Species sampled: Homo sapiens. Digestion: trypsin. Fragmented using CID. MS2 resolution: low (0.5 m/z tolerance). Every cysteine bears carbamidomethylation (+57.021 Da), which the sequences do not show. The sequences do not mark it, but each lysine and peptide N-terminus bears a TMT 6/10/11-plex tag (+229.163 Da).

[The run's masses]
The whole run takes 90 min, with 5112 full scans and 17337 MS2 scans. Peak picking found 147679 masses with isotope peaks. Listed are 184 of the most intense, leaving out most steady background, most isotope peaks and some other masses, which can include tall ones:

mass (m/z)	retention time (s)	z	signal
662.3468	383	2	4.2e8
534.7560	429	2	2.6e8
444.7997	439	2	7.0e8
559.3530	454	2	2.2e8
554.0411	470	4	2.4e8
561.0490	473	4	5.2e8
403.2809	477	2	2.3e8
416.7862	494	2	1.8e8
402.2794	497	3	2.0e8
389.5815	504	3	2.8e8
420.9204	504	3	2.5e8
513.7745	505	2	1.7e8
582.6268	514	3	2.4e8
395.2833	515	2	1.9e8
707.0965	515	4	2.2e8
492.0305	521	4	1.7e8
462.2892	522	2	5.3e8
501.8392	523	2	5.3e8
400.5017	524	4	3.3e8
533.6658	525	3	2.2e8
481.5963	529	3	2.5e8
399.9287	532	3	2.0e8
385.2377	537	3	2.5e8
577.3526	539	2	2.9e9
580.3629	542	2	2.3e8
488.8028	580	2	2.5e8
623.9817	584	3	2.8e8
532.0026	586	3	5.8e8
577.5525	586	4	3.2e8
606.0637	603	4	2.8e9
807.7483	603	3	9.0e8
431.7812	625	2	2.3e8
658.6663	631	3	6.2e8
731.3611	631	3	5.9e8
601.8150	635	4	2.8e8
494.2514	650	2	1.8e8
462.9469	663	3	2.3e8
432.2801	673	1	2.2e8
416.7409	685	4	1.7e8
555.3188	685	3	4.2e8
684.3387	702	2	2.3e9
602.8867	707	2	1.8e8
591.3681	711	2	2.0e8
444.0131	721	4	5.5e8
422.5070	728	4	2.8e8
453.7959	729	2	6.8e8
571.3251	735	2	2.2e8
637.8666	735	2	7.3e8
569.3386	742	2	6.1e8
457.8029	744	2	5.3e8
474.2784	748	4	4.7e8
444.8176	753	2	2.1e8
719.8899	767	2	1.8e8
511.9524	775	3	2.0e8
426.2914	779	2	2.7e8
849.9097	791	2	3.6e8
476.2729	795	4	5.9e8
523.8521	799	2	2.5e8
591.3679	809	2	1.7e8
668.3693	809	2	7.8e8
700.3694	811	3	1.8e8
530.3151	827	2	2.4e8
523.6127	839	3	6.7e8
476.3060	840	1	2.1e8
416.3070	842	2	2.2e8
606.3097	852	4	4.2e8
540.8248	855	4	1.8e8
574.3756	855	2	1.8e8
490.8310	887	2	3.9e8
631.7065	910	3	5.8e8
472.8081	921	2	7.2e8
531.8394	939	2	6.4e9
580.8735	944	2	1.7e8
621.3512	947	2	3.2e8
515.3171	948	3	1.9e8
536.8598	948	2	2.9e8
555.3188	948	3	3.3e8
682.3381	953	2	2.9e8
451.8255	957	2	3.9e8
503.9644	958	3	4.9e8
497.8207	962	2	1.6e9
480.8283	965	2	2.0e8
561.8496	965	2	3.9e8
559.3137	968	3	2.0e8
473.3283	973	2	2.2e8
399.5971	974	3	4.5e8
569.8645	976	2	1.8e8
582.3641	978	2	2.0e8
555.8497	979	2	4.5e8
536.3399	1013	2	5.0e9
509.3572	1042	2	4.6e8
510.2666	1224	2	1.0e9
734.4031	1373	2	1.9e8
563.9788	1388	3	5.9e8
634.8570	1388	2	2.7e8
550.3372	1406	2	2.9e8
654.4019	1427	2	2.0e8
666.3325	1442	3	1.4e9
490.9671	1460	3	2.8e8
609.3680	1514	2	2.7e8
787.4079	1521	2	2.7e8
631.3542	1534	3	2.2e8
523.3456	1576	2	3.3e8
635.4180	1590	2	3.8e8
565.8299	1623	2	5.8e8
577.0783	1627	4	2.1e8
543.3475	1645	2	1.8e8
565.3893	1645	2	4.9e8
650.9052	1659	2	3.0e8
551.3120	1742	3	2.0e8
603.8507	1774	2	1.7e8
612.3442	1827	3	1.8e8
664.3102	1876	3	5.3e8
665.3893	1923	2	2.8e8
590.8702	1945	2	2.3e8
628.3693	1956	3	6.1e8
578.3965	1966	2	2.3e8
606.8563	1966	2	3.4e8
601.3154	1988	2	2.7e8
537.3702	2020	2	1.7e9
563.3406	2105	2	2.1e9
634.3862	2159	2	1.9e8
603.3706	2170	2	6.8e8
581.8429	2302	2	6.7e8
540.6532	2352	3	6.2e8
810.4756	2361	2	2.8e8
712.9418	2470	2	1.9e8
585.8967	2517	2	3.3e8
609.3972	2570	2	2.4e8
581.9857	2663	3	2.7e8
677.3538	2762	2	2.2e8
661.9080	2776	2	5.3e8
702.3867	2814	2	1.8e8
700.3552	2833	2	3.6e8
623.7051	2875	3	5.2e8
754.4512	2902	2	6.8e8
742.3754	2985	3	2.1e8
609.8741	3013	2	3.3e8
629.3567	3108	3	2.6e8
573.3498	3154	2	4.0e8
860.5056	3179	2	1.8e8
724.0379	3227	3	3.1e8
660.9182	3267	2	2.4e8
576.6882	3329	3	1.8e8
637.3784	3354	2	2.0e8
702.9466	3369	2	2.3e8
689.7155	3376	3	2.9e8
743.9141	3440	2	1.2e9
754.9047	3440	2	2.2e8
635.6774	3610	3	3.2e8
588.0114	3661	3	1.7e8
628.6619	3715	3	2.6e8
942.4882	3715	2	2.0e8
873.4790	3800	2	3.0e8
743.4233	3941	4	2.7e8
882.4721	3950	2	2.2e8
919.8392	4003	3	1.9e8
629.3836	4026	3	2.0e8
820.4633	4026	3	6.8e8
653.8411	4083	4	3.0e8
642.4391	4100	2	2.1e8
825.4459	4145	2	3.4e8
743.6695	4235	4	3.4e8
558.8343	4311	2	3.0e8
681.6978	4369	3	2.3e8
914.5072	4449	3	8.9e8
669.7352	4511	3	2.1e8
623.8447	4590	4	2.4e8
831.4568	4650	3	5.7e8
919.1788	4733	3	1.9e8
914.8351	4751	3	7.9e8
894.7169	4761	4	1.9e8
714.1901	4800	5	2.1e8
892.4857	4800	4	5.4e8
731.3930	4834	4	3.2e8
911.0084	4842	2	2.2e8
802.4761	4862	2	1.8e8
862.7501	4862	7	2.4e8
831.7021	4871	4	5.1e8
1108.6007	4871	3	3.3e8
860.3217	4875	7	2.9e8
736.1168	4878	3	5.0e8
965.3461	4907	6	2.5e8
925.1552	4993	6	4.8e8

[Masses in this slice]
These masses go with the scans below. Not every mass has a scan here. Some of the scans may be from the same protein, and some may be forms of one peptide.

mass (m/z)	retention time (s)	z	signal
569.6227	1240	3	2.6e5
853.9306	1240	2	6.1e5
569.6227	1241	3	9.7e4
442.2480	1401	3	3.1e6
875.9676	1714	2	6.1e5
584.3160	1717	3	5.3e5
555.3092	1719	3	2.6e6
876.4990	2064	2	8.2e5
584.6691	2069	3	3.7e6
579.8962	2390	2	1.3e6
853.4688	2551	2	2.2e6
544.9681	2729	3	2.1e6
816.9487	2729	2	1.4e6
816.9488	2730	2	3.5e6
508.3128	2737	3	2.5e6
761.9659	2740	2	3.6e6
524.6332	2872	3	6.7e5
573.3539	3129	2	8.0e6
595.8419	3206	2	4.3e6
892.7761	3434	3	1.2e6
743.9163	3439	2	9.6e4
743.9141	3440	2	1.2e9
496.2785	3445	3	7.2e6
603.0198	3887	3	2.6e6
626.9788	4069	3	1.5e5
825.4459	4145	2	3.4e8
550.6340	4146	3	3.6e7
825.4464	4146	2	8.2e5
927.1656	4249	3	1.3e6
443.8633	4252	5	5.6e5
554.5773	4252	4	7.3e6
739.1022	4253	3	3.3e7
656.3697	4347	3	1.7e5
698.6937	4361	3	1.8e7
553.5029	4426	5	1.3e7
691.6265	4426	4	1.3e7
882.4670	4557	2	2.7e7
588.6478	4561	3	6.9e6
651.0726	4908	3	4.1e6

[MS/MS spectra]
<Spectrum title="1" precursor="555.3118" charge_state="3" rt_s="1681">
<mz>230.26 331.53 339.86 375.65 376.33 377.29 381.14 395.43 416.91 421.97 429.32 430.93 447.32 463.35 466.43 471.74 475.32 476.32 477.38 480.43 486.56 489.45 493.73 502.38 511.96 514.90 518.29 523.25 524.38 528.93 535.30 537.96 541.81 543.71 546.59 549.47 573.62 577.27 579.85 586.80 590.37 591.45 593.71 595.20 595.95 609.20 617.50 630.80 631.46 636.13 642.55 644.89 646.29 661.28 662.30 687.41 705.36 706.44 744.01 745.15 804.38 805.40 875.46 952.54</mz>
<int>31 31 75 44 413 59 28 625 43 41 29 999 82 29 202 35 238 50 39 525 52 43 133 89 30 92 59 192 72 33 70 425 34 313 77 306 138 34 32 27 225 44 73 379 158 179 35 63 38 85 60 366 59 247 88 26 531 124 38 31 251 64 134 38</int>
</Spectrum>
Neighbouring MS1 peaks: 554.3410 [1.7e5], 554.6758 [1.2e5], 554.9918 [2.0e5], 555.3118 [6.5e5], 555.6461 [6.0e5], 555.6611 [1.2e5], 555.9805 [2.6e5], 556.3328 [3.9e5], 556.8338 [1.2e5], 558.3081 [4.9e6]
Proposed peptides:
  FFHQAVDDVK, 99%
Assignments: 430.93: b5^2; 395.43: b4^2; 705.36: y4; 480.43: b6^2; 537.96: b7^2; 376.33: y1; 595.20: b8^2; 549.47: p-18^3; 804.38: y5; 661.28: b3; 475.32: y2; 590.37: y3; 875.46: y6; 493.73: y7-17^2 or y7-18^2; 706.44: y4 M+1; 502.38: y7^2; 662.30: b3 M+1; 805.40: y5 M+1; 476.32: y2 M+1; 591.45: y3 M+1; 687.41: y4-18

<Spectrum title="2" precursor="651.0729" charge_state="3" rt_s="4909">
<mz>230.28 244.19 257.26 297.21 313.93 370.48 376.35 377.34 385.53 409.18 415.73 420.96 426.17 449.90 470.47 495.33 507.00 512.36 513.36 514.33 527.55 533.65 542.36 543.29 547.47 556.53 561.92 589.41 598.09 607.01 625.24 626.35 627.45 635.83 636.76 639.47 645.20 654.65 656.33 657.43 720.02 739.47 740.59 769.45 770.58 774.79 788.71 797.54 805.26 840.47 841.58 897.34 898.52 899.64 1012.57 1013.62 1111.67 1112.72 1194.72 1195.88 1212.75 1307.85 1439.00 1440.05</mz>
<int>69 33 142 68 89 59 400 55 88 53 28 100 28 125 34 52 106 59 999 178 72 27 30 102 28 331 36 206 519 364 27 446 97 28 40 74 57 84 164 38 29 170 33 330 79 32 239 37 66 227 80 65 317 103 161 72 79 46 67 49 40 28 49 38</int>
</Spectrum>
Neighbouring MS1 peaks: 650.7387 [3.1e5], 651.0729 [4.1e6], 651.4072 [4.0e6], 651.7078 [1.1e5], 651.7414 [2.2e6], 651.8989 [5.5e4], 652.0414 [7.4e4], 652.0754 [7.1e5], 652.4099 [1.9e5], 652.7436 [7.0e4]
Proposed peptides:
  IAELLENVTLIHK, 99%
Assignments: 513.36: y2; 598.09: b9-18^2; 626.35: y3; 376.35: y1; 607.01: b9^2; 556.53: b8^2; 769.45: b5 or y11^2; 898.52: b6; 788.71: b12^2; 840.47: y5; 514.33: y2 M+1; 739.47: y4; 656.33: b4; 1012.57: b7; 257.26: y2^2; 449.90: b6^2; 507.00: b7^2; 899.64: b6 M+1; 543.29: b3; 420.96: y5^2; 627.45: y3 M+1; 313.93: y6^3 or y3^2; 654.65: b10-18^2; 841.58: y5 M+1; 1111.67: b8; 527.55: y7^2; 1013.62: b7 M+1; 1194.72: b9-18; 377.34: y1 M+1; 495.33: y2-18; 1195.88: b9-18 M+1; 1112.72: b8 M+1; 1212.75: b9; 657.43: b4 M+1; 740.59: y4 M+1; 720.02: b11^2; 547.47: b8-18^2

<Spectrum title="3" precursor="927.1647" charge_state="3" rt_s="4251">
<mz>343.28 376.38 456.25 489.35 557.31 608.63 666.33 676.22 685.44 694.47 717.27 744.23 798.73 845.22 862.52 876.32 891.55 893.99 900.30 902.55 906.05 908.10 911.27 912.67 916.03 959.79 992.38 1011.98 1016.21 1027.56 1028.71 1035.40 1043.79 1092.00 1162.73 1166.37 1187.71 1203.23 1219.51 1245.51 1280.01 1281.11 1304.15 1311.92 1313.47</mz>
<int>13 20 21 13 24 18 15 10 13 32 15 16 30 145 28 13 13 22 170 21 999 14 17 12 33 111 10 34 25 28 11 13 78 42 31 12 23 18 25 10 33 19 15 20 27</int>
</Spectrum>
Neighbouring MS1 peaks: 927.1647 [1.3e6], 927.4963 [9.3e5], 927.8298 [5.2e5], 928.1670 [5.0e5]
Proposed peptides:
  IITHPNFNGNTLDNDIM[Oxidation]LIK and a sodium ion in place of a proton (+21.982 Da), position not fixed by the fragments, 90%
Assignments: 845.22: b13^2; 959.79: b15^2; 1043.79: y16^2; 694.47: b4; 1162.73: y18^2; 862.52: y5; 1219.51: y19^2; 1016.21: b16^2; 557.31: b3; 456.25: b2

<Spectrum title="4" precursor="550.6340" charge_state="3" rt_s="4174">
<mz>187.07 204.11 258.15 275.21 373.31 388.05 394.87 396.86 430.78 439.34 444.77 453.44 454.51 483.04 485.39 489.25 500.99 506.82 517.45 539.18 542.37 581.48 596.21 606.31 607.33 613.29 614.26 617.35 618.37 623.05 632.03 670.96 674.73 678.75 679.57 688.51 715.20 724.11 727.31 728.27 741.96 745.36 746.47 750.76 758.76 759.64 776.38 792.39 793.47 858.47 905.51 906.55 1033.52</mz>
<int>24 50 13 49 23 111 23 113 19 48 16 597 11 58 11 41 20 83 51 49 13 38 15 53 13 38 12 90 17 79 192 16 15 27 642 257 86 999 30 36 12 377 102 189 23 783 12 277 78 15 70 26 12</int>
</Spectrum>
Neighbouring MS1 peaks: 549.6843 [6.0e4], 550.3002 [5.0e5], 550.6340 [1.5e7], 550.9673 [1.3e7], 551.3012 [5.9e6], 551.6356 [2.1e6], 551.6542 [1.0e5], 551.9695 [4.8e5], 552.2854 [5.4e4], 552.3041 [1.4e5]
Proposed peptides:
  YVNWIQQTIAAN, 99%
Assignments: 724.11: b10^2; 759.64: b11^2; 679.57: b9-18^2; 453.44: b5^2; 745.36: y7; 792.39: b4; 688.51: b9^2; 632.03: b8^2; 750.76: b11-18^2 or b11-17^2; 396.86: b4^2; 746.47: y7 M+1; 617.35: y6; 715.20: b10-18^2; 623.05: b8-18^2; 793.47: b4 M+1; 905.51: b5; 606.31: b3; 517.45: b6^2; 204.11: y2; 275.21: y3; 489.25: y5; 581.48: b7^2; 906.55: b5 M+1; 187.07: y2-17; 618.37: y6 M+1; 858.47: y8; 607.33: b3 M+1; 1033.52: b6

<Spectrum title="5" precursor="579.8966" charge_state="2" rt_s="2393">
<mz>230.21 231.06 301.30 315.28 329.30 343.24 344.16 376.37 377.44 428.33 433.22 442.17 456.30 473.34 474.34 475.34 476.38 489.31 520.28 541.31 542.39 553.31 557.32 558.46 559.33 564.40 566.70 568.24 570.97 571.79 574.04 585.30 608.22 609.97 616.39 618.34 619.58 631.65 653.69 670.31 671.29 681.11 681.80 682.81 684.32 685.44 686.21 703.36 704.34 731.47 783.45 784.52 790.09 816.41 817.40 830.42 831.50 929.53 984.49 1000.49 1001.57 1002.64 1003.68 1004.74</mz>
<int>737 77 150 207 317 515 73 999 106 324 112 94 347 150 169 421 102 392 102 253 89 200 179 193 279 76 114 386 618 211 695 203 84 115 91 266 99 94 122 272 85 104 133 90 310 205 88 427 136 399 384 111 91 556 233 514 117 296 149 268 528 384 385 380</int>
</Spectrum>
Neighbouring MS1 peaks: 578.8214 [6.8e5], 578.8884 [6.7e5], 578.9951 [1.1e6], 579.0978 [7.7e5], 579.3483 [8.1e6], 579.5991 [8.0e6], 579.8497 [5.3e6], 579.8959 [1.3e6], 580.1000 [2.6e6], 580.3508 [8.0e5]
Proposed peptides: unassigned

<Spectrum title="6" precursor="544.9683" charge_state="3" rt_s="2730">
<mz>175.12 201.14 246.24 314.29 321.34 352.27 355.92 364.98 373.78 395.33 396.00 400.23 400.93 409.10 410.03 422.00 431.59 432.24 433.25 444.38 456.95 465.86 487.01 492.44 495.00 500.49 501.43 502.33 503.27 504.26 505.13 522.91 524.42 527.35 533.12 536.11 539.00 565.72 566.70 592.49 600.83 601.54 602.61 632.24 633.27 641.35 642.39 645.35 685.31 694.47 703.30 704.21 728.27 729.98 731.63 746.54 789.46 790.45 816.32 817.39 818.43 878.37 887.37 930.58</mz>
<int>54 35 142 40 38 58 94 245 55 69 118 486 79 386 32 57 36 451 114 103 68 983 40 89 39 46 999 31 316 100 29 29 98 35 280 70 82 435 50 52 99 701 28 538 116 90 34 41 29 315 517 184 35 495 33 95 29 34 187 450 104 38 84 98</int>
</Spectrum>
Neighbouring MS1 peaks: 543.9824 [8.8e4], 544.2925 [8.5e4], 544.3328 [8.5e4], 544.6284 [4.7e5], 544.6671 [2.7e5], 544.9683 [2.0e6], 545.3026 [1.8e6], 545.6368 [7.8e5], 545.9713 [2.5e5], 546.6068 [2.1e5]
Proposed peptides:
  LSNTTAIAEAWAR, 99%
Assignments: 501.43: b8^2; 465.86: b7^2; 601.54: b10^2; 632.24: y5; 703.30: y6; 729.98: b12^2; 432.24: y3; 817.39: b6; 565.72: b9^2; 409.10: b6^2 or y7^2; 503.27: y4; 694.47: b11^2; 816.32: y7; 704.21: y6 M+1; 246.24: y2; 633.27: y5 M+1; 433.25: y3 M+1; 818.43: b6 M+1; 444.38: y8^2; 504.26: y4 M+1; 930.58: b7; 492.44: b8-18^2; 887.37: y8; 539.00: p-18^3; 352.27: y6^2; 175.12: y1; 645.35: b4; 527.35: b3-17; 728.27: b5-18

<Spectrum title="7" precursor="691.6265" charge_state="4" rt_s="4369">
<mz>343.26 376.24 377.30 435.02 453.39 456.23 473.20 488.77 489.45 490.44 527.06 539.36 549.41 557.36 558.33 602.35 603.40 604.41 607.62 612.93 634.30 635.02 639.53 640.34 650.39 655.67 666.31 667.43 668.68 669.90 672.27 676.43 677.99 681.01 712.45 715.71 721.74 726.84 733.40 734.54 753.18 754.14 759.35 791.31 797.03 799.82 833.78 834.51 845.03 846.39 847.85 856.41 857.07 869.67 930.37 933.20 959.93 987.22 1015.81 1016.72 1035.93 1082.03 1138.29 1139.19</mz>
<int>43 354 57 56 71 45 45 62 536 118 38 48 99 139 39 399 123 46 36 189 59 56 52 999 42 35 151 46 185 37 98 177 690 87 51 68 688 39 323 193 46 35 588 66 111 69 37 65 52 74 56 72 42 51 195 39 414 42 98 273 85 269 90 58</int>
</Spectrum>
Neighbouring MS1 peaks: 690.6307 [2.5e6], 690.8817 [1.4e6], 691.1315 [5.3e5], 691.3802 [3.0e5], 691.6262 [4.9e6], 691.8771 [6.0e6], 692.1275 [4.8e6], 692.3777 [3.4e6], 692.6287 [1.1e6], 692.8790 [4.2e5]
Compared with scan 3, the neutral mass is about 16.00 Da lighter. Recurring here: that scan's b2, b3, b15^2 and b16^2. Shifted by that mass, divided by the ion's charge: scan 3's y5 to 846.39, y16^2 to 1035.93.
Proposed peptides:
  IITHPNFNGNTLDNDIMLIK and a sodium ion in place of a proton (+21.982 Da), position not fixed by the fragments, 90%
Assignments: 489.45: y2; 959.93: b15^2; 602.35: y3; 376.24: y1; 733.40: y4; 1082.03: b17^2; 930.37: y14^2; 734.54: y4 M+1; 676.43: b4-18; 557.36: b3; 603.40: y3 M+1; 490.44: y2 M+1; 549.41: y7^2; 1015.81: b16^2; 1138.29: b18^2; 1035.93: y16^2; 846.39: y5; 856.41: y13^2; 377.30: y1 M+1; 539.36: b3-18; 456.23: b2; 343.26: b1; 987.22: y15^2; 558.33: b3 M+1

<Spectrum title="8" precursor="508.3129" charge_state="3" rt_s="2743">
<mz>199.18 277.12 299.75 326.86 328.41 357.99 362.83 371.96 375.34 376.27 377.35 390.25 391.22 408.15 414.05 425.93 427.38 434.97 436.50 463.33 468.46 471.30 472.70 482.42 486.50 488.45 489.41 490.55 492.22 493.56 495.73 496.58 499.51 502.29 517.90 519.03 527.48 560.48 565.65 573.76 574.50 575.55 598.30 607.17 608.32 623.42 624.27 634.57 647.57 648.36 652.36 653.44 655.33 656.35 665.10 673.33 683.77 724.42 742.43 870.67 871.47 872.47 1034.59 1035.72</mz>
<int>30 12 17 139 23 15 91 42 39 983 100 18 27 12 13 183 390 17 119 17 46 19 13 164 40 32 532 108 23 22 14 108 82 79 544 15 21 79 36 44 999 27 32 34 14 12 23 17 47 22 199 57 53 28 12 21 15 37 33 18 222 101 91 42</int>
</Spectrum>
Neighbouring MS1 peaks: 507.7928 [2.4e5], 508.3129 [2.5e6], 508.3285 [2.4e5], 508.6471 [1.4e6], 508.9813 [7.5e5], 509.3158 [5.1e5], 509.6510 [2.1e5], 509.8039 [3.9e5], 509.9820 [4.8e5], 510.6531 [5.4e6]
Proposed peptides:
  ALLAGSEYLK, 99%
Assignments: 574.50: b9^2; 376.27: y1; 517.90: b8^2; 489.41: y2; 427.38: b7-18^2; 871.47: b7; 652.36: y3; 425.93: y5-18^2; 326.86: y3^2; 436.50: b7^2; 490.55: y2 M+1; 872.47: b7 M+1; 377.35: y1 M+1; 362.83: b6-18^2; 1034.59: b8; 653.44: y3 M+1; 655.33: b5; 1035.72: b8 M+1; 371.96: b6^2; 724.42: b6-18; 742.43: b6; 598.30: b4; 656.35: b5 M+1; 391.22: y4^2; 328.41: b5^2; 527.48: b3

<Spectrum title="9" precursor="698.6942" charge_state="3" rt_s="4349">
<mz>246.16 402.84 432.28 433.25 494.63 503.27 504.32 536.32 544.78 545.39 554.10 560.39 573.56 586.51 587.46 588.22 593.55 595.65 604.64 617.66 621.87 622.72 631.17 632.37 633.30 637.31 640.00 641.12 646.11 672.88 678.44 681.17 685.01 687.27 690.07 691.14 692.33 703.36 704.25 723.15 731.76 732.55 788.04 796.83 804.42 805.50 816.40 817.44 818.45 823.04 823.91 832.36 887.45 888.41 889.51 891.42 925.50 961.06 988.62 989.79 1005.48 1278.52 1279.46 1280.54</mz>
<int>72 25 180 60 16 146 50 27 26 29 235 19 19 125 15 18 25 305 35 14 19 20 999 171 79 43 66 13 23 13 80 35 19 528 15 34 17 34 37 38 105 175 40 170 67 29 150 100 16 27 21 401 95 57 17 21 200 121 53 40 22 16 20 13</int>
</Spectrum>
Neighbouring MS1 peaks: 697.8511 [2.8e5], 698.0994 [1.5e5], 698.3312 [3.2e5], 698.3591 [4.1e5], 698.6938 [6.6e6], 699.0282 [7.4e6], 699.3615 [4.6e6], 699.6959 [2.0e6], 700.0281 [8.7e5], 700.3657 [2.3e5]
Against scan 6, this peptide measures about 461.18 Da heavier. Shared peaks include scan 6's y2, y3, y4, y6, y7 and y8. Shifted by that mass, divided by the ion's charge: scan 6's b8^2 to 731.76 (b12^2 here), b10^2 to 832.36 (b14^2 here).
Proposed peptides:
  AVCMLSNTTAIAEAWAR, 99%
Assignments: 631.17: b10-18^2; 687.27: b11-18^2; 832.36: b14^2; 595.65: b9-18^2; 554.10: b8^2; 432.28: y3; 796.83: b13^2; 816.40: y7; 503.27: y4; 731.76: b12^2; 817.44: y7 M+1; 887.45: y8; 246.16: y2; 804.42: b5; 640.00: b10^2; 433.25: y3 M+1; 988.62: y9; 504.32: y4 M+1; 989.79: y9 M+1; 703.36: y6; 805.50: b5 M+1; 536.32: y10-18^2; 823.04: b14-18^2; 646.11: y12^2; 1005.48: b7; 891.42: b6

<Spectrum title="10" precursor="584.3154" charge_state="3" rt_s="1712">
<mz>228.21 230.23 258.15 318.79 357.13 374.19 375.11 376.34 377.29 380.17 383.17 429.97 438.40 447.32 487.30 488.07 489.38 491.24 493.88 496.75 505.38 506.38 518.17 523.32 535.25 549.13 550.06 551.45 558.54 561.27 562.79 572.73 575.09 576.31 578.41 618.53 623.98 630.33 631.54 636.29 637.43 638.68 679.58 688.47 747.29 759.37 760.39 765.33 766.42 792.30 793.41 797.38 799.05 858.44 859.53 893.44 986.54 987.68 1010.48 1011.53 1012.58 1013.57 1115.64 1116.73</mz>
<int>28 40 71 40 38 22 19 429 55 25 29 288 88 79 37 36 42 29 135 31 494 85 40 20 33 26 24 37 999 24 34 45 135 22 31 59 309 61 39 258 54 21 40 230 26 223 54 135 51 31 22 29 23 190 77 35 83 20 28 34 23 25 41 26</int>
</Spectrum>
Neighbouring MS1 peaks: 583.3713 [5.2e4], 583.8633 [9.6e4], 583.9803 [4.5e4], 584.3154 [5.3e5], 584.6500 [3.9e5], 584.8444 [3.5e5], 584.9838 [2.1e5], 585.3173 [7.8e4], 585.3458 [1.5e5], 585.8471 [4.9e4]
Proposed peptides:
  ESIAEVQEMEK, 99%
Assignments: 558.54: b8^2; 505.38: y2; 376.34: y1; 623.98: b9^2; 429.97: b6^2; 636.29: y3; 688.47: b10^2; 759.37: b5; 858.44: b6; 493.88: b7^2; 765.33: y4; 438.40: y5-18^2; 506.38: y2 M+1; 986.54: b7; 447.32: y5^2; 859.53: b6 M+1; 630.33: b4; 377.29: y1 M+1; 637.43: y3 M+1; 760.39: b5 M+1; 766.42: y4 M+1; 1115.64: b8; 487.30: y2-18; 893.44: y5; 496.75: y6^2; 383.17: y4^2; 1116.73: b8 M+1; 380.17: b5^2; 561.27: y7^2; 987.68: b7 M+1

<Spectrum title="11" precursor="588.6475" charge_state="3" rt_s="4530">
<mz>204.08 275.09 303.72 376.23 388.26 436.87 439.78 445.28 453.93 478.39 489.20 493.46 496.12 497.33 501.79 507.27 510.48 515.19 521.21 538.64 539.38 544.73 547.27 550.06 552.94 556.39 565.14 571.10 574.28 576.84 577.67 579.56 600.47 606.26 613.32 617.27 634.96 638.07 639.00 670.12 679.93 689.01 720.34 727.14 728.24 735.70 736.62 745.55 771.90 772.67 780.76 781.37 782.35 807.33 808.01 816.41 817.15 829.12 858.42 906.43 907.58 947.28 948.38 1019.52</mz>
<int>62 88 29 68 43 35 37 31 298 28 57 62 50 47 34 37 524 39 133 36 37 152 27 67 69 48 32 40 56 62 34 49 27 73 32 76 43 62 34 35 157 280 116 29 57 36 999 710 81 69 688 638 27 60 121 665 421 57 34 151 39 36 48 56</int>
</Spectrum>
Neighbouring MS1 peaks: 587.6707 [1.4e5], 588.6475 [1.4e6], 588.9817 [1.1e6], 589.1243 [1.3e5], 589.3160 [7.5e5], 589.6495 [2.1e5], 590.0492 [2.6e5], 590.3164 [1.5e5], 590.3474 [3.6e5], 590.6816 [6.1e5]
Compared with scan 4, this peptide measures about 114.04 Da heavier. Recurring here: that scan's y2, y3, y6 and y8. Moved by the same mass, divided by the ion's charge: scan 4's b3 to 720.34 (b4 here), b4 to 906.43 (b5 here), b4^2 to 453.93 (b5^2 here), b5 to 1019.52 (b6 here), b5^2 to 510.48 (b6^2 here).
Proposed peptides:
  NYVNWIQQTIAAN, 90%
Assignments: 736.62: b10-18^2; 745.55: b10^2; 780.76: b11^2; 816.41: b12^2; 510.48: b6^2; 453.93: b5^2; 689.01: b9^2; 679.93: b9-18^2; 906.43: b5; 720.34: b4; 275.09: y3; 771.90: b11-18^2; 617.27: y6; 606.26: b3; 204.08: y2; 574.28: b7^2; 1019.52: b6; 388.26: y4; 907.58: b5 M+1; 507.27: b2; 858.42: y8

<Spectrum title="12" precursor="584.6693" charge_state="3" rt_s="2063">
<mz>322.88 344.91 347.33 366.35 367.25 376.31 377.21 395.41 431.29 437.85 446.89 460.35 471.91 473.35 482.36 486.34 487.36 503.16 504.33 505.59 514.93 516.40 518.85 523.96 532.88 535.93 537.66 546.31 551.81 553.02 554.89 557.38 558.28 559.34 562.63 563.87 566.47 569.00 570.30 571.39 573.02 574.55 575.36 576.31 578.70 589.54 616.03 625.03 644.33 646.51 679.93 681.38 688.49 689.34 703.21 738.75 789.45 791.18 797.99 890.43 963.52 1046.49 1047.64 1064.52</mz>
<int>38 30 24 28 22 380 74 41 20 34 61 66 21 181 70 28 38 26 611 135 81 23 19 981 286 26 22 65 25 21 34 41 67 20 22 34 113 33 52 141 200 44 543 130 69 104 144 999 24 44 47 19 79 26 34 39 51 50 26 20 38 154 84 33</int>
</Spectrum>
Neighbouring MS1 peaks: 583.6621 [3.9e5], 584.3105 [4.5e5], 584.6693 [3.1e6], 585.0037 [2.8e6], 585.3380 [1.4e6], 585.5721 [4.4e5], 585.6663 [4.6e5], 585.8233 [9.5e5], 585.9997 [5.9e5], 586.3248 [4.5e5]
Proposed peptides:
  FPSTETATLAQK, 99%
Assignments: 625.03: b10^2; 523.96: b8-18^2; 504.33: y2; 575.36: y3; 376.31: y1; 532.88: b8^2; 473.35: b7-18^2; 1046.49: b8-18; 616.03: b10-18^2; 576.31: y3 M+1; 589.54: b9^2; 1047.64: b8-18 M+1; 789.45: y5; 557.38: y3-18; 963.52: b7; 1064.52: b8; 486.34: y2-18; 644.33: b4-18

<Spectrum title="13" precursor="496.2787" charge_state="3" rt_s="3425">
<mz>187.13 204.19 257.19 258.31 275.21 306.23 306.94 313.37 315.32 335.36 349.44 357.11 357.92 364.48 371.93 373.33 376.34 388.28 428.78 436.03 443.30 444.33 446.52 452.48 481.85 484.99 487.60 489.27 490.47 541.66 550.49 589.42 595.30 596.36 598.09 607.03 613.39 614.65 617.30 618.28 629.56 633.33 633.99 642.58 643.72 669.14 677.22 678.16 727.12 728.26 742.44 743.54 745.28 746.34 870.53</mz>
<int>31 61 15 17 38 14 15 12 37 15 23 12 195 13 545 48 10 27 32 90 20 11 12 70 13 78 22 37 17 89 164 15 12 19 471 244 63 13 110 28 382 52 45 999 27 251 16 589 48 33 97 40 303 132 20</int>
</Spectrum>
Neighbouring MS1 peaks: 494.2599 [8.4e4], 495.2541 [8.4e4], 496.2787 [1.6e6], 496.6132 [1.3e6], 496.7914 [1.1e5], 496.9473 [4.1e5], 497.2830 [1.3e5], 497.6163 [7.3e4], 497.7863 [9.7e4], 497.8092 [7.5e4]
Relative to scan 4, the neutral mass is about 163.07 Da lighter. Recurring here: that scan's y2, y3, y5, y6 and y7. Moved by the same mass, divided by the ion's charge: that scan's b4 to 629.56 (b3 here), b5 to 742.44 (b4 here), b5^2 to 371.93 (b4^2 here), b6 to 870.53 (b5 here), b6^2 to 436.03 (b5^2 here).
Proposed peptides:
  VNWIQQTIAAN, 99%
Assignments: 642.58: b9^2; 678.16: b10^2; 371.93: b4^2; 598.09: b8-18^2; 629.56: b3; 745.28: y7; 669.14: b10-18^2; 607.03: b8^2; 550.49: b7^2; 746.34: y7 M+1; 617.30: y6; 742.44: b4; 436.03: b5^2; 541.66: b7-18^2; 204.19: y2; 743.54: b4 M+1; 275.21: y3; 489.27: y5; 187.13: y2-17; 618.28: y6 M+1; 388.28: y4; 870.53: b5

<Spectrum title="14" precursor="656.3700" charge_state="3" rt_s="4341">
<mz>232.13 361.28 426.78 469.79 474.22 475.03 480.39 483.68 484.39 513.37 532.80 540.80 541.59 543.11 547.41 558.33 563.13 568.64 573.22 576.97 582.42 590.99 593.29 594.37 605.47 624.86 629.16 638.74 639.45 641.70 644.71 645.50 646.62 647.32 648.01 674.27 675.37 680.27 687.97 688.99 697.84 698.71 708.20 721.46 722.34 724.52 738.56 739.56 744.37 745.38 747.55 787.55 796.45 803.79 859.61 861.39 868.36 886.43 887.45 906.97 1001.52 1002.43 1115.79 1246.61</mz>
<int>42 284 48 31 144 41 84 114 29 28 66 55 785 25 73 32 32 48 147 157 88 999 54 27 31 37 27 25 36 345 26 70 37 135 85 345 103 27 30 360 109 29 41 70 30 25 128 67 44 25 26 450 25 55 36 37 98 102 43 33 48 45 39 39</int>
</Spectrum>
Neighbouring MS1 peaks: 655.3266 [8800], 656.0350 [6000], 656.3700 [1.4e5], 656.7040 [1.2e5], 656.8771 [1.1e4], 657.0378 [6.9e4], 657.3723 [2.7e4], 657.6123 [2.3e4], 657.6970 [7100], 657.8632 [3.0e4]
Proposed peptides:
  LHIQMNDVITVIEGR, 99%
Assignments: 590.99: b8^2; 541.59: b7^2; 787.55: y7; 688.99: b10-18^2; 674.27: y6; 361.28: y3 or b4^2; 573.22: y5; 474.22: y4; 647.32: b9^2; 738.56: b11-18^2; 483.68: b6^2; 697.84: b10^2; 675.37: y6 M+1; 886.43: y8; 868.36: b13^2; 480.39: b2; 721.46: b4; 593.29: b3; 1001.52: y9; 426.78: b5^2; 744.37: y13^2; 887.45: y8 M+1; 232.13: y2; 475.03: y4 M+1; 1246.61: y11; 558.33: y10^2; 722.34: b4 M+1; 687.97: y12^2; 594.37: b3 M+1; 747.55: b11^2

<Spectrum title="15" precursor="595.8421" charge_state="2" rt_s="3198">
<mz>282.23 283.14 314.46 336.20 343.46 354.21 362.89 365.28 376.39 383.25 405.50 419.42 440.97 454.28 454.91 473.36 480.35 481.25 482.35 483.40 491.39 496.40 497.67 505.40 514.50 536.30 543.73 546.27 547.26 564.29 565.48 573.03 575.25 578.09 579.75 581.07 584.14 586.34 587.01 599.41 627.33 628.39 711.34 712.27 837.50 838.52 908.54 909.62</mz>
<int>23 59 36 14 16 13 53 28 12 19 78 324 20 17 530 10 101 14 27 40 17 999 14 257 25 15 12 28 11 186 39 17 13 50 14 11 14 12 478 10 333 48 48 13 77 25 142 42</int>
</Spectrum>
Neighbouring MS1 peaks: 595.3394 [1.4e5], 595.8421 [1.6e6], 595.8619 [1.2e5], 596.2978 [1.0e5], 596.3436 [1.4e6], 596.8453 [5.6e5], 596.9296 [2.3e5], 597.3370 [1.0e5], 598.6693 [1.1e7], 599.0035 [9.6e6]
Proposed peptides:
  IHFPLATY, 99%
Assignments: 454.91: b6^2; 587.01: p-18^2; 627.33: b3; 419.42: b5^2; 505.40: b7^2; 564.29: y5; 908.54: b6; 480.35: b2; 837.50: b5; 283.14: y2; 628.39: b3 M+1; 711.34: y6; 909.62: b6 M+1; 565.48: y5 M+1; 546.27: y5-18; 838.52: b5 M+1; 481.25: b2 M+1; 712.27: y6 M+1; 547.26: y5-18 M+1

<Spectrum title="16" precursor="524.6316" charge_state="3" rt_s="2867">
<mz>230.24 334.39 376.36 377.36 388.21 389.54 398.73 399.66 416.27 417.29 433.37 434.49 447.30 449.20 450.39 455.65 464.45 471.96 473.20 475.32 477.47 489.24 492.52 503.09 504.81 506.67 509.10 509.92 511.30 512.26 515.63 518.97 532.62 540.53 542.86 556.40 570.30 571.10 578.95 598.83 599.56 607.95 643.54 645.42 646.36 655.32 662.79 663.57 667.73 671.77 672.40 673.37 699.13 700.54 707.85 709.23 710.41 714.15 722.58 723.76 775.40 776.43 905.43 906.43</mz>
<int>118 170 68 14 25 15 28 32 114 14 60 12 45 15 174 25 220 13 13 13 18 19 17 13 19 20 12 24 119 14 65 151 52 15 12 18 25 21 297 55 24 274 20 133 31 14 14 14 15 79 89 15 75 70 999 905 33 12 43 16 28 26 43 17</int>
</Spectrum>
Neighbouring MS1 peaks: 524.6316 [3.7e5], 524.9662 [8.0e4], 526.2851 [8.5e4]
Proposed peptides: no peptide assigned

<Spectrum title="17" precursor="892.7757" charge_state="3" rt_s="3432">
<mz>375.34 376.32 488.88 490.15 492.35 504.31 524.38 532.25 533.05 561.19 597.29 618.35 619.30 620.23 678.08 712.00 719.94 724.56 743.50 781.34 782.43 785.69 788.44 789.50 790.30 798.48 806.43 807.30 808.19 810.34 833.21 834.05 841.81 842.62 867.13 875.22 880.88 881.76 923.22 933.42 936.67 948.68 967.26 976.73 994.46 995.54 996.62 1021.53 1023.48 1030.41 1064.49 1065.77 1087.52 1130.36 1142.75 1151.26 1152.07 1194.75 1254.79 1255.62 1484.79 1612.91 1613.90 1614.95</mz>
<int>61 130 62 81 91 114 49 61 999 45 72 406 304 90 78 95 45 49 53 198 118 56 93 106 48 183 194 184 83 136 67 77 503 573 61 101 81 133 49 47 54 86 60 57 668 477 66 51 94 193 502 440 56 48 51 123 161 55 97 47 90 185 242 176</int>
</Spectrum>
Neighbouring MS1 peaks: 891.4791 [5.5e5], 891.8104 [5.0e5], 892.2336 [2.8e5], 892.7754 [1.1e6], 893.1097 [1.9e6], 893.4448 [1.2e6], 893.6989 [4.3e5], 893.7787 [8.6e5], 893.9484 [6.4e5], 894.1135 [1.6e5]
Proposed peptides:
  YVWQSTPYNDEPWYNQK, 99%
Assignments: 533.05: y6^2; 994.46: b6; 841.81: y11^2; 1064.49: y6; 995.54: b6 M+1; 618.35: y3; 781.34: y4; 806.43: b4; 1030.41: b14^2; 376.32: y1; 1151.26: b16^2; 782.43: y4 M+1; 504.31: y2; 712.00: y9^2; 788.44: b4-18; 492.35: b2; 948.68: b13^2; 597.29: y7^2; 1142.75: y16^2

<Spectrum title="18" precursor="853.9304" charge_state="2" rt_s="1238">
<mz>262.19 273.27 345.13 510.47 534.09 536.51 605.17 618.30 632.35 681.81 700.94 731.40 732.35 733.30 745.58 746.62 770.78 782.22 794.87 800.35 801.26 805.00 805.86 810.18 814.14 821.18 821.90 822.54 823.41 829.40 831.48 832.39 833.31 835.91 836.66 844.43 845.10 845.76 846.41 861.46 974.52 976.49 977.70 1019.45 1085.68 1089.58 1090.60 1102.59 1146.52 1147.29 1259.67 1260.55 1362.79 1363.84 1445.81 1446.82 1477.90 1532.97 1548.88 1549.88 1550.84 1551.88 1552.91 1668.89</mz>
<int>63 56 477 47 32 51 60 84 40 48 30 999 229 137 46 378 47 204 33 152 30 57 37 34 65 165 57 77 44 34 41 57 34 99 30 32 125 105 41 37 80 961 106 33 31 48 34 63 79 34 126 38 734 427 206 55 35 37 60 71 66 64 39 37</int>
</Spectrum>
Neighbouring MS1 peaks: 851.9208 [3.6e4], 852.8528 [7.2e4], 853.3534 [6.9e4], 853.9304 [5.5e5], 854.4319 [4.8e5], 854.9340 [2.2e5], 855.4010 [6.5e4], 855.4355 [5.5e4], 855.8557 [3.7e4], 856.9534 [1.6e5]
Proposed peptides:
  DPYQQDLGIGESR, 99%
Assignments: 731.40: y7; 976.49: b6; 1362.79: y12; 345.13: b1; 1363.84: y12 M+1; 732.35: y7 M+1; 1445.81: b11; 1259.67: b9; 845.10: p-18^2; 845.76: p-17^2; 618.30: y6; 974.52: y9; 1146.52: b8; 1102.59: y10; 262.19: y2; 1446.82: b11 M+1; 1089.58: b7; 681.81: y12^2; 846.41: y8; 1260.55: b9 M+1; 861.46: b5; 829.40: y8-17; 1090.60: b7 M+1; 844.43: b5-17

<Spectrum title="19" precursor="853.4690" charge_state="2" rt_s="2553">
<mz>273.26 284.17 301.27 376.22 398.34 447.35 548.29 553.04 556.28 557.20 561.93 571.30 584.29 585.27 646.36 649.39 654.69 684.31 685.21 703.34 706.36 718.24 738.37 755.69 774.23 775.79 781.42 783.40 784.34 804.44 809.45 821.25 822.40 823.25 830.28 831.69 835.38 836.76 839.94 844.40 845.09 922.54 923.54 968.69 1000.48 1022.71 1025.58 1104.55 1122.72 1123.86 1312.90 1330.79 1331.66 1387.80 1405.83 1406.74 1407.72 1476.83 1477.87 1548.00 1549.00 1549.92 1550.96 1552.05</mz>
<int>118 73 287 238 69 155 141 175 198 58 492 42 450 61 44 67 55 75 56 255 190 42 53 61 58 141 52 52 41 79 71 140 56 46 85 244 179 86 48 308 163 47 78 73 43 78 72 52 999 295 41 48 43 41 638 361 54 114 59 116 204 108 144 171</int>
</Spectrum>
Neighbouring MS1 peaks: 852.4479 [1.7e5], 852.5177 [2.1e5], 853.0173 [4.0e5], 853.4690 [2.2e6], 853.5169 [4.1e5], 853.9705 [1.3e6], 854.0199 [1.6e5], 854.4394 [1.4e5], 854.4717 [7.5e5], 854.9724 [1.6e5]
Proposed peptides:
  APWPGDFGTTAK, 98%
Assignments: 1122.72: y9; 1405.83: y11; 561.93: y9^2; 584.29: b3; 1406.74: y11 M+1; 844.40: p-18^2; 1123.86: y9 M+1; 301.27: b1; 703.34: y11^2; 376.22: y1; 556.28: a3; 706.36: y5; 835.38: b6-18; 553.04: y9-18^2; 447.35: y2; 548.29: y3; 273.26: a1; 968.69: y7; 1025.58: y8; 398.34: b2; 649.39: y4; 585.27: b3 M+1; 738.37: b5; 1104.55: y9-18; 1330.79: b11; 1000.48: b7; 1331.66: b11 M+1; 1387.80: y11-18

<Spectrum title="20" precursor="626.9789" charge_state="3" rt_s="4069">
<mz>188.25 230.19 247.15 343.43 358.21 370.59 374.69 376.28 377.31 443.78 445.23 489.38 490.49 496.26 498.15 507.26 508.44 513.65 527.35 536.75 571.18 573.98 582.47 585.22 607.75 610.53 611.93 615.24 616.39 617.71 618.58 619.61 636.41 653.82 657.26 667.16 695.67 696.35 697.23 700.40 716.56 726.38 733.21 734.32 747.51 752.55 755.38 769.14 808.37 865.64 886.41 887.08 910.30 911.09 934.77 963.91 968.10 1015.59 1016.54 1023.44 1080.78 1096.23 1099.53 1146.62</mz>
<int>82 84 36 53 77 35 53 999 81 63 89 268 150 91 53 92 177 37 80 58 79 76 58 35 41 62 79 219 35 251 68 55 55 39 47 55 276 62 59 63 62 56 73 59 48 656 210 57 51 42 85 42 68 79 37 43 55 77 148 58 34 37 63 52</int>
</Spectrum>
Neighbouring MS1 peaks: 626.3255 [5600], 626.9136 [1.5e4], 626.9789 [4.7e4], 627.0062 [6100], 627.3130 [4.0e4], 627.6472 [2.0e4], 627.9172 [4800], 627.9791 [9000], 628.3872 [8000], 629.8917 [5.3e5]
Proposed peptides:
  CFAFMEMDEIK, 99%
Assignments: 376.28: y1; 752.55: b10^2; 695.67: b9^2; 489.38: y2; 755.38: b4; 508.44: b6^2; 886.41: b5; 377.31: y1 M+1; 1015.59: b6; 443.78: b5^2; 636.41: y8^2; 1146.62: b7

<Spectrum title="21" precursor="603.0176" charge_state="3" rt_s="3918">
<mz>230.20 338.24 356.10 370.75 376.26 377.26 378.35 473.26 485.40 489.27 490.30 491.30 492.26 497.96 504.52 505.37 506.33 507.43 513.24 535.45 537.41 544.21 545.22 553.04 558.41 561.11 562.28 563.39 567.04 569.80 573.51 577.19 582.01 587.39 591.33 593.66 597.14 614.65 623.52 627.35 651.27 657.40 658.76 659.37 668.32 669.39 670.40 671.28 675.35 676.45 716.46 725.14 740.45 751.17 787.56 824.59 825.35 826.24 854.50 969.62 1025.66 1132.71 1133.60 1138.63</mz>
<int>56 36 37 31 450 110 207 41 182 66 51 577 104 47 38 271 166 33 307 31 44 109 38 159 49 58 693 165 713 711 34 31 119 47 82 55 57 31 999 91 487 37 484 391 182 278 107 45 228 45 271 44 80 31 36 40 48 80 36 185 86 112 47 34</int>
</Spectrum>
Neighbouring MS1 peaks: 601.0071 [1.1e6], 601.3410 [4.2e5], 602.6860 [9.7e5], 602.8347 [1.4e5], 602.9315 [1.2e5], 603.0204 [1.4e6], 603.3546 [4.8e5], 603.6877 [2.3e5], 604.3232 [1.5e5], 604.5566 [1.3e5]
Proposed peptides:
  GLQVLNDYLADK, 99%
Assignments: 623.52: b9^2; 567.04: b8^2; 562.28: y3; 491.30: y2; 658.76: b10^2; 376.26: y1; 716.46: b11^2; 675.35: y4; 969.62: b7; 485.40: b7^2; 563.39: y3 M+1; 582.01: y8-18^2; 1132.71: b8; 377.26: y1 M+1; 544.21: y3-18; 492.26: y2 M+1; 627.35: b4; 740.45: b5; 597.14: p-18^3; 1133.60: b8 M+1; 676.45: y4 M+1; 473.26: y2-18; 545.22: y3-18 M+1; 657.40: y4-18; 338.24: y4^2; 854.50: b6

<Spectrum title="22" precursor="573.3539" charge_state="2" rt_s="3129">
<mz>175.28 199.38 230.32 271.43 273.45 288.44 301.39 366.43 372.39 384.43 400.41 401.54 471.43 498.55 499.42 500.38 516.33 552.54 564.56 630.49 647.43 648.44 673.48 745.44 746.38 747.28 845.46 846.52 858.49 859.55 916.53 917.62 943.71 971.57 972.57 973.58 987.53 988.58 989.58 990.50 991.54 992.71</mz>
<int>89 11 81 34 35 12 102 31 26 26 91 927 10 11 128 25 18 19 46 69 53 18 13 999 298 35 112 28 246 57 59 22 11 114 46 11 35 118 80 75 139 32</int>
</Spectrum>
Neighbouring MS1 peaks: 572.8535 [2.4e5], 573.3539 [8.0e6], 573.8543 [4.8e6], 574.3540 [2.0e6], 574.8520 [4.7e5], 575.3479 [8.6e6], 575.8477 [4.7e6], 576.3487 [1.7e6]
Proposed peptides:
  AVVMDLLR, 90%
Assignments: 745.44: b5; 401.54: y3; 858.49: b6; 499.42: b3; 971.57: b7; 845.46: y7; 301.39: b1; 400.41: b2; 175.28: y1; 859.55: b6 M+1; 647.43: y5; 564.56: p-18^2; 972.57: b7 M+1; 273.45: a1; 271.43: y2-17; 846.52: y7 M+1; 384.43: y3-17; 372.39: a2; 500.38: b3 M+1; 648.44: y5 M+1; 471.43: a3

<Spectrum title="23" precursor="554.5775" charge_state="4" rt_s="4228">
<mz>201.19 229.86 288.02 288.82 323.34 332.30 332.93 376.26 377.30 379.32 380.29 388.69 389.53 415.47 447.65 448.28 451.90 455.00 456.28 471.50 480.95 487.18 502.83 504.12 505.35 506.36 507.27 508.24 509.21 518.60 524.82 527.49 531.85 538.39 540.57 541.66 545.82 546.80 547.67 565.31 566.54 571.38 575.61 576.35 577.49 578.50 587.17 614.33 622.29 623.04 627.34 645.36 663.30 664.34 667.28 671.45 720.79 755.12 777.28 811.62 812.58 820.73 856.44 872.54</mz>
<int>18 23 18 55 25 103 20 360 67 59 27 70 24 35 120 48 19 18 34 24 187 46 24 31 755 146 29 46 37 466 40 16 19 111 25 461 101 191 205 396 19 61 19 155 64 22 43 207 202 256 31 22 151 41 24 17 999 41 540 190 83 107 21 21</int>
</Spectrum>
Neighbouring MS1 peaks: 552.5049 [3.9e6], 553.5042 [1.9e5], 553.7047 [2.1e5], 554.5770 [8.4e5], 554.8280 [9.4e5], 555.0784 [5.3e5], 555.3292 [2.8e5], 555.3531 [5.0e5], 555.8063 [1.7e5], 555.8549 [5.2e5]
Proposed peptides:
  IHFPLATYAPVISAEK, 99%
Assignments: 720.79: b11^2; 505.35: y2; 777.28: b12^2; 376.26: y1; 622.29: b9^2; 811.62: b13-18^2; 576.35: y3; 663.30: y4; 506.36: y2 M+1; 820.73: b13^2; 332.30: y4^2; 377.30: y1 M+1; 577.49: y3 M+1; 664.34: y4 M+1; 627.34: b3

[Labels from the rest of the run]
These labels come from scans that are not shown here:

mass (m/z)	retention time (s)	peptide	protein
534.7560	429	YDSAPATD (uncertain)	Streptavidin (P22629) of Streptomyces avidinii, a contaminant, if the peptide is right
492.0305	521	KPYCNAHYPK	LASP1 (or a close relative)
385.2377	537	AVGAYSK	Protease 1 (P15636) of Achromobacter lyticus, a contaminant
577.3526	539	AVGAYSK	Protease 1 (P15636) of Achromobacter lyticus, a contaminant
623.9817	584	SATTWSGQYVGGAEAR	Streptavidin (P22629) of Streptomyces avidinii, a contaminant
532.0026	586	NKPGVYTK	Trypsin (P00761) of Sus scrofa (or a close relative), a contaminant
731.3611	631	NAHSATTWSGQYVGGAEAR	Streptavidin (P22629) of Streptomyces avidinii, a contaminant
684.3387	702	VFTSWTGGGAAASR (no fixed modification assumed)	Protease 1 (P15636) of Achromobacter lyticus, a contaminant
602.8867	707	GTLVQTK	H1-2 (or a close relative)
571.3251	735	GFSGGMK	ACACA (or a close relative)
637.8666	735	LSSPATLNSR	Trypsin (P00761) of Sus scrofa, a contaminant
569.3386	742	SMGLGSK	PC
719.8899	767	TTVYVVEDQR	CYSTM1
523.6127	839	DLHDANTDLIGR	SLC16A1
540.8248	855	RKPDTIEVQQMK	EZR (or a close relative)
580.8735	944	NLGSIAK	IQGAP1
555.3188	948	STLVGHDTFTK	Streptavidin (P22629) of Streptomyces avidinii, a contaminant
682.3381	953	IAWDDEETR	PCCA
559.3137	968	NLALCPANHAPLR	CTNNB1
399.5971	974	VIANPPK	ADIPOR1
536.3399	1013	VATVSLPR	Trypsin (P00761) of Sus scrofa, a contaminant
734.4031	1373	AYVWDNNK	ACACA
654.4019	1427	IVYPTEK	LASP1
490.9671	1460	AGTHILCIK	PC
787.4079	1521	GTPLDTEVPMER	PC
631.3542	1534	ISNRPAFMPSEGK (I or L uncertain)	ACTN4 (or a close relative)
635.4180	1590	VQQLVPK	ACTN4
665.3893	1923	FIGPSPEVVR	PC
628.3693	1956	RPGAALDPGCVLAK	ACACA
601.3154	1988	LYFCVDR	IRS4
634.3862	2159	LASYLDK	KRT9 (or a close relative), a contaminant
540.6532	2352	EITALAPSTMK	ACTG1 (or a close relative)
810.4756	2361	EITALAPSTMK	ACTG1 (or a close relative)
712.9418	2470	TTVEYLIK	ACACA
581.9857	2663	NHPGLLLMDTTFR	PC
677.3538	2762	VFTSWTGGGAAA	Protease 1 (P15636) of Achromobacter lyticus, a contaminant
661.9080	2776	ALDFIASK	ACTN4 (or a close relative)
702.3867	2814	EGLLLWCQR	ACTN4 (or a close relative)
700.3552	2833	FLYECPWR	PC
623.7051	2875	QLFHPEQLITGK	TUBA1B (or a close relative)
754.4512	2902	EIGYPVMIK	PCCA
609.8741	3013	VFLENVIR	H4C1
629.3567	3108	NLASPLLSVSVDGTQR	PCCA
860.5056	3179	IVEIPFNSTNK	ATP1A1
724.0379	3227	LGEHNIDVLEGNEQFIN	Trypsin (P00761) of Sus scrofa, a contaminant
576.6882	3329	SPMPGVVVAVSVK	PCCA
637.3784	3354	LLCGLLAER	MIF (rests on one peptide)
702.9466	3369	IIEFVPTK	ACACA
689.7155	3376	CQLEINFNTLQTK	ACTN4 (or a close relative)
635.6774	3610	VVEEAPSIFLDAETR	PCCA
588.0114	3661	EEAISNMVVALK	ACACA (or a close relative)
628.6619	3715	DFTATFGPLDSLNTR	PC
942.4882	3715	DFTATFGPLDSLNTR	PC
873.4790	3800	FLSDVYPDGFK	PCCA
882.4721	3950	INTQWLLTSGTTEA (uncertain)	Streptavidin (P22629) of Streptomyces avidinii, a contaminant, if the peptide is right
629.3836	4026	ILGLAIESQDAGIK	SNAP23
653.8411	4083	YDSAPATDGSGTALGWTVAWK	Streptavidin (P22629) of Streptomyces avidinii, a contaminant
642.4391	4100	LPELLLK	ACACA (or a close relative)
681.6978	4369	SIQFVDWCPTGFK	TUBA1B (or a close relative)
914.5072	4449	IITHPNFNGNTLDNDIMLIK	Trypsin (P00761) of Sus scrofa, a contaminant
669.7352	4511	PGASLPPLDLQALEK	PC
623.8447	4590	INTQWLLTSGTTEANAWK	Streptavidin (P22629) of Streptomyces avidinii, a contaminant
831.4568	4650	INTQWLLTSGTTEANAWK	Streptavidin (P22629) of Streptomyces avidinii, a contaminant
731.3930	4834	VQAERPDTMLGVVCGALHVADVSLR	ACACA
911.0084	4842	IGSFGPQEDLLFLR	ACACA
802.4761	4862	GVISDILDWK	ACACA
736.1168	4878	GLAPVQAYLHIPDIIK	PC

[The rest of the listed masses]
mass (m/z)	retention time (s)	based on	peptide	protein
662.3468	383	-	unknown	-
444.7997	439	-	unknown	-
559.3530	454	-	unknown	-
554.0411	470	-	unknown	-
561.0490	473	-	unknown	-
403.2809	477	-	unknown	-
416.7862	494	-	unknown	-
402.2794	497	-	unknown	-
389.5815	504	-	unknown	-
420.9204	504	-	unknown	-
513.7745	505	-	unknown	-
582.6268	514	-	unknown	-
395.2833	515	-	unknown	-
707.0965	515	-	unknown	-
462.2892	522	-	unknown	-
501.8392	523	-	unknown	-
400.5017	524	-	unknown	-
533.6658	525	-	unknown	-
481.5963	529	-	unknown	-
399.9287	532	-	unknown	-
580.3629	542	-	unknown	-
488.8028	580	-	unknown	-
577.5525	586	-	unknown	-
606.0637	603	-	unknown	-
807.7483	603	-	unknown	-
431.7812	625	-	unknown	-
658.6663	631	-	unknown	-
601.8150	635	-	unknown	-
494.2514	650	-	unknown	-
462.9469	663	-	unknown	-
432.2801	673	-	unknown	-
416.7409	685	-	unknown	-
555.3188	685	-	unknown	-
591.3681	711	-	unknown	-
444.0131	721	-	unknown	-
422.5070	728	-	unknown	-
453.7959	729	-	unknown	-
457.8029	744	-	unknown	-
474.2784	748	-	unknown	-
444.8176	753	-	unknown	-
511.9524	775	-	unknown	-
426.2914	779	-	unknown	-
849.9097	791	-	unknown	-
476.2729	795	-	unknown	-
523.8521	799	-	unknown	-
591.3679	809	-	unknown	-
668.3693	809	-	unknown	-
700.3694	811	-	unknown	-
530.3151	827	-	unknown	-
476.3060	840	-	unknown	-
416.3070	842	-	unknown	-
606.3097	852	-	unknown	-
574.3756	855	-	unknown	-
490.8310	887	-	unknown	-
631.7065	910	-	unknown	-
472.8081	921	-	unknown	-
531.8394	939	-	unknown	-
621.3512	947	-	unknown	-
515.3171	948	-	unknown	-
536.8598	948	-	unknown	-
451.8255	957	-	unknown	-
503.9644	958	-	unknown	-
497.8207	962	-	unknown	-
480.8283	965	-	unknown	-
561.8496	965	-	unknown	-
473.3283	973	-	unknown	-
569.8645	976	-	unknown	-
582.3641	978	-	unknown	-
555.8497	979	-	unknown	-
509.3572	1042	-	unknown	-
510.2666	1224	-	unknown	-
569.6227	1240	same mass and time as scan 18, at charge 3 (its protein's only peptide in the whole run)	DPYQQDLGIGESR	BMPR2 (rests on one peptide)
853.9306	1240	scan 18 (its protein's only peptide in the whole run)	DPYQQDLGIGESR	BMPR2 (rests on one peptide)
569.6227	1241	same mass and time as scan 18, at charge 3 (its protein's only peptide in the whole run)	DPYQQDLGIGESR	BMPR2 (rests on one peptide)
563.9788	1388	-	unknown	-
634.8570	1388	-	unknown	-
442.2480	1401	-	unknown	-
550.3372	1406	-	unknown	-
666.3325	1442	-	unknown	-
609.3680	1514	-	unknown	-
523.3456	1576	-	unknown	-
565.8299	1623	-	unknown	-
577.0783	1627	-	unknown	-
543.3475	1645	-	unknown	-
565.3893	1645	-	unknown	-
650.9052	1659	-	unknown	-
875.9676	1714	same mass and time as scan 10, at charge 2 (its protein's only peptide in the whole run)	ESIAEVQEMEK	IQSEC1 (or a close relative) (rests on one peptide)
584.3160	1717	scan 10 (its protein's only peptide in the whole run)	ESIAEVQEMEK	IQSEC1 (or a close relative) (rests on one peptide)
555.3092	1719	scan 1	FFHQAVDDVK	SNX27
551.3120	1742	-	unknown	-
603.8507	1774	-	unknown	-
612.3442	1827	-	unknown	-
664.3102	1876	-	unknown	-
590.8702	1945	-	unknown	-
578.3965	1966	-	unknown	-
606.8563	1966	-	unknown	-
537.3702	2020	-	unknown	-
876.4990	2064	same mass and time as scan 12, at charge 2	FPSTETATLAQK	PRRC2C
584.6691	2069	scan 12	FPSTETATLAQK	PRRC2C
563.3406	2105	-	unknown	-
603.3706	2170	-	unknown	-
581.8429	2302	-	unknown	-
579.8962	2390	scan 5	unknown	-
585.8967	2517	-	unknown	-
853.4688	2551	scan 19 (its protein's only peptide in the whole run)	APWPGDFGTTAK	CELSR2 (rests on one peptide)
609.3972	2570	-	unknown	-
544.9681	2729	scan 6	LSNTTAIAEAWAR	TUBA1B (or a close relative)
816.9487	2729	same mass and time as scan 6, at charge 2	LSNTTAIAEAWAR	TUBA1B (or a close relative)
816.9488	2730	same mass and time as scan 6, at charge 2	LSNTTAIAEAWAR	TUBA1B (or a close relative)
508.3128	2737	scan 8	ALLAGSEYLK	EIF3D
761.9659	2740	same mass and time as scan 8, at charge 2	ALLAGSEYLK	EIF3D
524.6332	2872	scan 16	unknown	-
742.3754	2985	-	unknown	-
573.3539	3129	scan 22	AVVMDLLR	ACACA
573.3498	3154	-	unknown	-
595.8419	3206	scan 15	IHFPLATY	TUBA1B (or a close relative)
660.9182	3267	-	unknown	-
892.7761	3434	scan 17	YVWQSTPYNDEPWYNQK	ATP11C
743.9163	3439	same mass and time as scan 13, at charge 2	VNWIQQTIAAN	Trypsin (P00761) of Sus scrofa, a contaminant
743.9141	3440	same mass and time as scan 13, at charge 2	VNWIQQTIAAN	Trypsin (P00761) of Sus scrofa, a contaminant
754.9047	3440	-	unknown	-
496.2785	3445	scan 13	VNWIQQTIAAN	Trypsin (P00761) of Sus scrofa, a contaminant
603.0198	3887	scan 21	GLQVLNDYLADK	EEF1B2
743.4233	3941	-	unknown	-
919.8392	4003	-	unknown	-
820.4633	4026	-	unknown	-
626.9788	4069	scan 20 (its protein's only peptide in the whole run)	CFAFMEMDEIK	AIDA (rests on one peptide)
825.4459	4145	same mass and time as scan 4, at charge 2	YVNWIQQTIAAN	Trypsin (P00761) of Sus scrofa, a contaminant
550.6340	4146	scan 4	YVNWIQQTIAAN	Trypsin (P00761) of Sus scrofa, a contaminant
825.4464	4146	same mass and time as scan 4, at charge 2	YVNWIQQTIAAN	Trypsin (P00761) of Sus scrofa, a contaminant
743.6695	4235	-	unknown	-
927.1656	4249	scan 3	IITHPNFNGNTLDNDIM[Oxidation]LIK and a sodium ion in place of a proton (+21.982 Da), position not fixed by the fragments	Trypsin (P00761) of Sus scrofa, a contaminant
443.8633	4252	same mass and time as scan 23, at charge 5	IHFPLATYAPVISAEK	TUBA1B (or a close relative)
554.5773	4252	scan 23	IHFPLATYAPVISAEK	TUBA1B (or a close relative)
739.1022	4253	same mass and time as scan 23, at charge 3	IHFPLATYAPVISAEK	TUBA1B (or a close relative)
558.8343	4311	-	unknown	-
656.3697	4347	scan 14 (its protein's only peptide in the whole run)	LHIQMNDVITVIEGR	TNK2 (rests on one peptide)
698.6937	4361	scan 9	AVCMLSNTTAIAEAWAR	TUBA1B (or a close relative)
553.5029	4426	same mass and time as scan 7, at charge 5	IITHPNFNGNTLDNDIMLIK and a sodium ion in place of a proton (+21.982 Da), position not fixed by the fragments	Trypsin (P00761) of Sus scrofa, a contaminant
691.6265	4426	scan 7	IITHPNFNGNTLDNDIMLIK plus a sodium ion in place of a proton (+21.982 Da), site not determined	Trypsin (P00761) of Sus scrofa, a contaminant
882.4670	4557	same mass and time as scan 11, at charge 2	NYVNWIQQTIAAN	Trypsin (P00761) of Sus scrofa, a contaminant
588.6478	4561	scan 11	NYVNWIQQTIAAN	Trypsin (P00761) of Sus scrofa, a contaminant
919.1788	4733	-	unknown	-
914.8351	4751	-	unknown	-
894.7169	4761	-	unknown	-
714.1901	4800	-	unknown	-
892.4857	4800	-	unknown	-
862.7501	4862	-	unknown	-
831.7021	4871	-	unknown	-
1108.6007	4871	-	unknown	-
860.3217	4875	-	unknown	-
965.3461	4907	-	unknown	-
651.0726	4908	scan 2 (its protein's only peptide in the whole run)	IAELLENVTLIHK	USP10 (rests on one peptide)
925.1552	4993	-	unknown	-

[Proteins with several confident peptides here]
- Scans 3, 4, 7, 11 and 13: 4 peptides of Trypsin (P00761, Sus scrofa), a common contaminant. These scans cover residues 78-97 and 219-231 of its 231 residues.
- Scans 6, 9, 15 and 23: 4 peptides of Tubulin alpha-1B chain (TUBA1B, P68363). These scans cover residues 265-280 and 374-390 of its 451 residues. Each could also come from a close relative.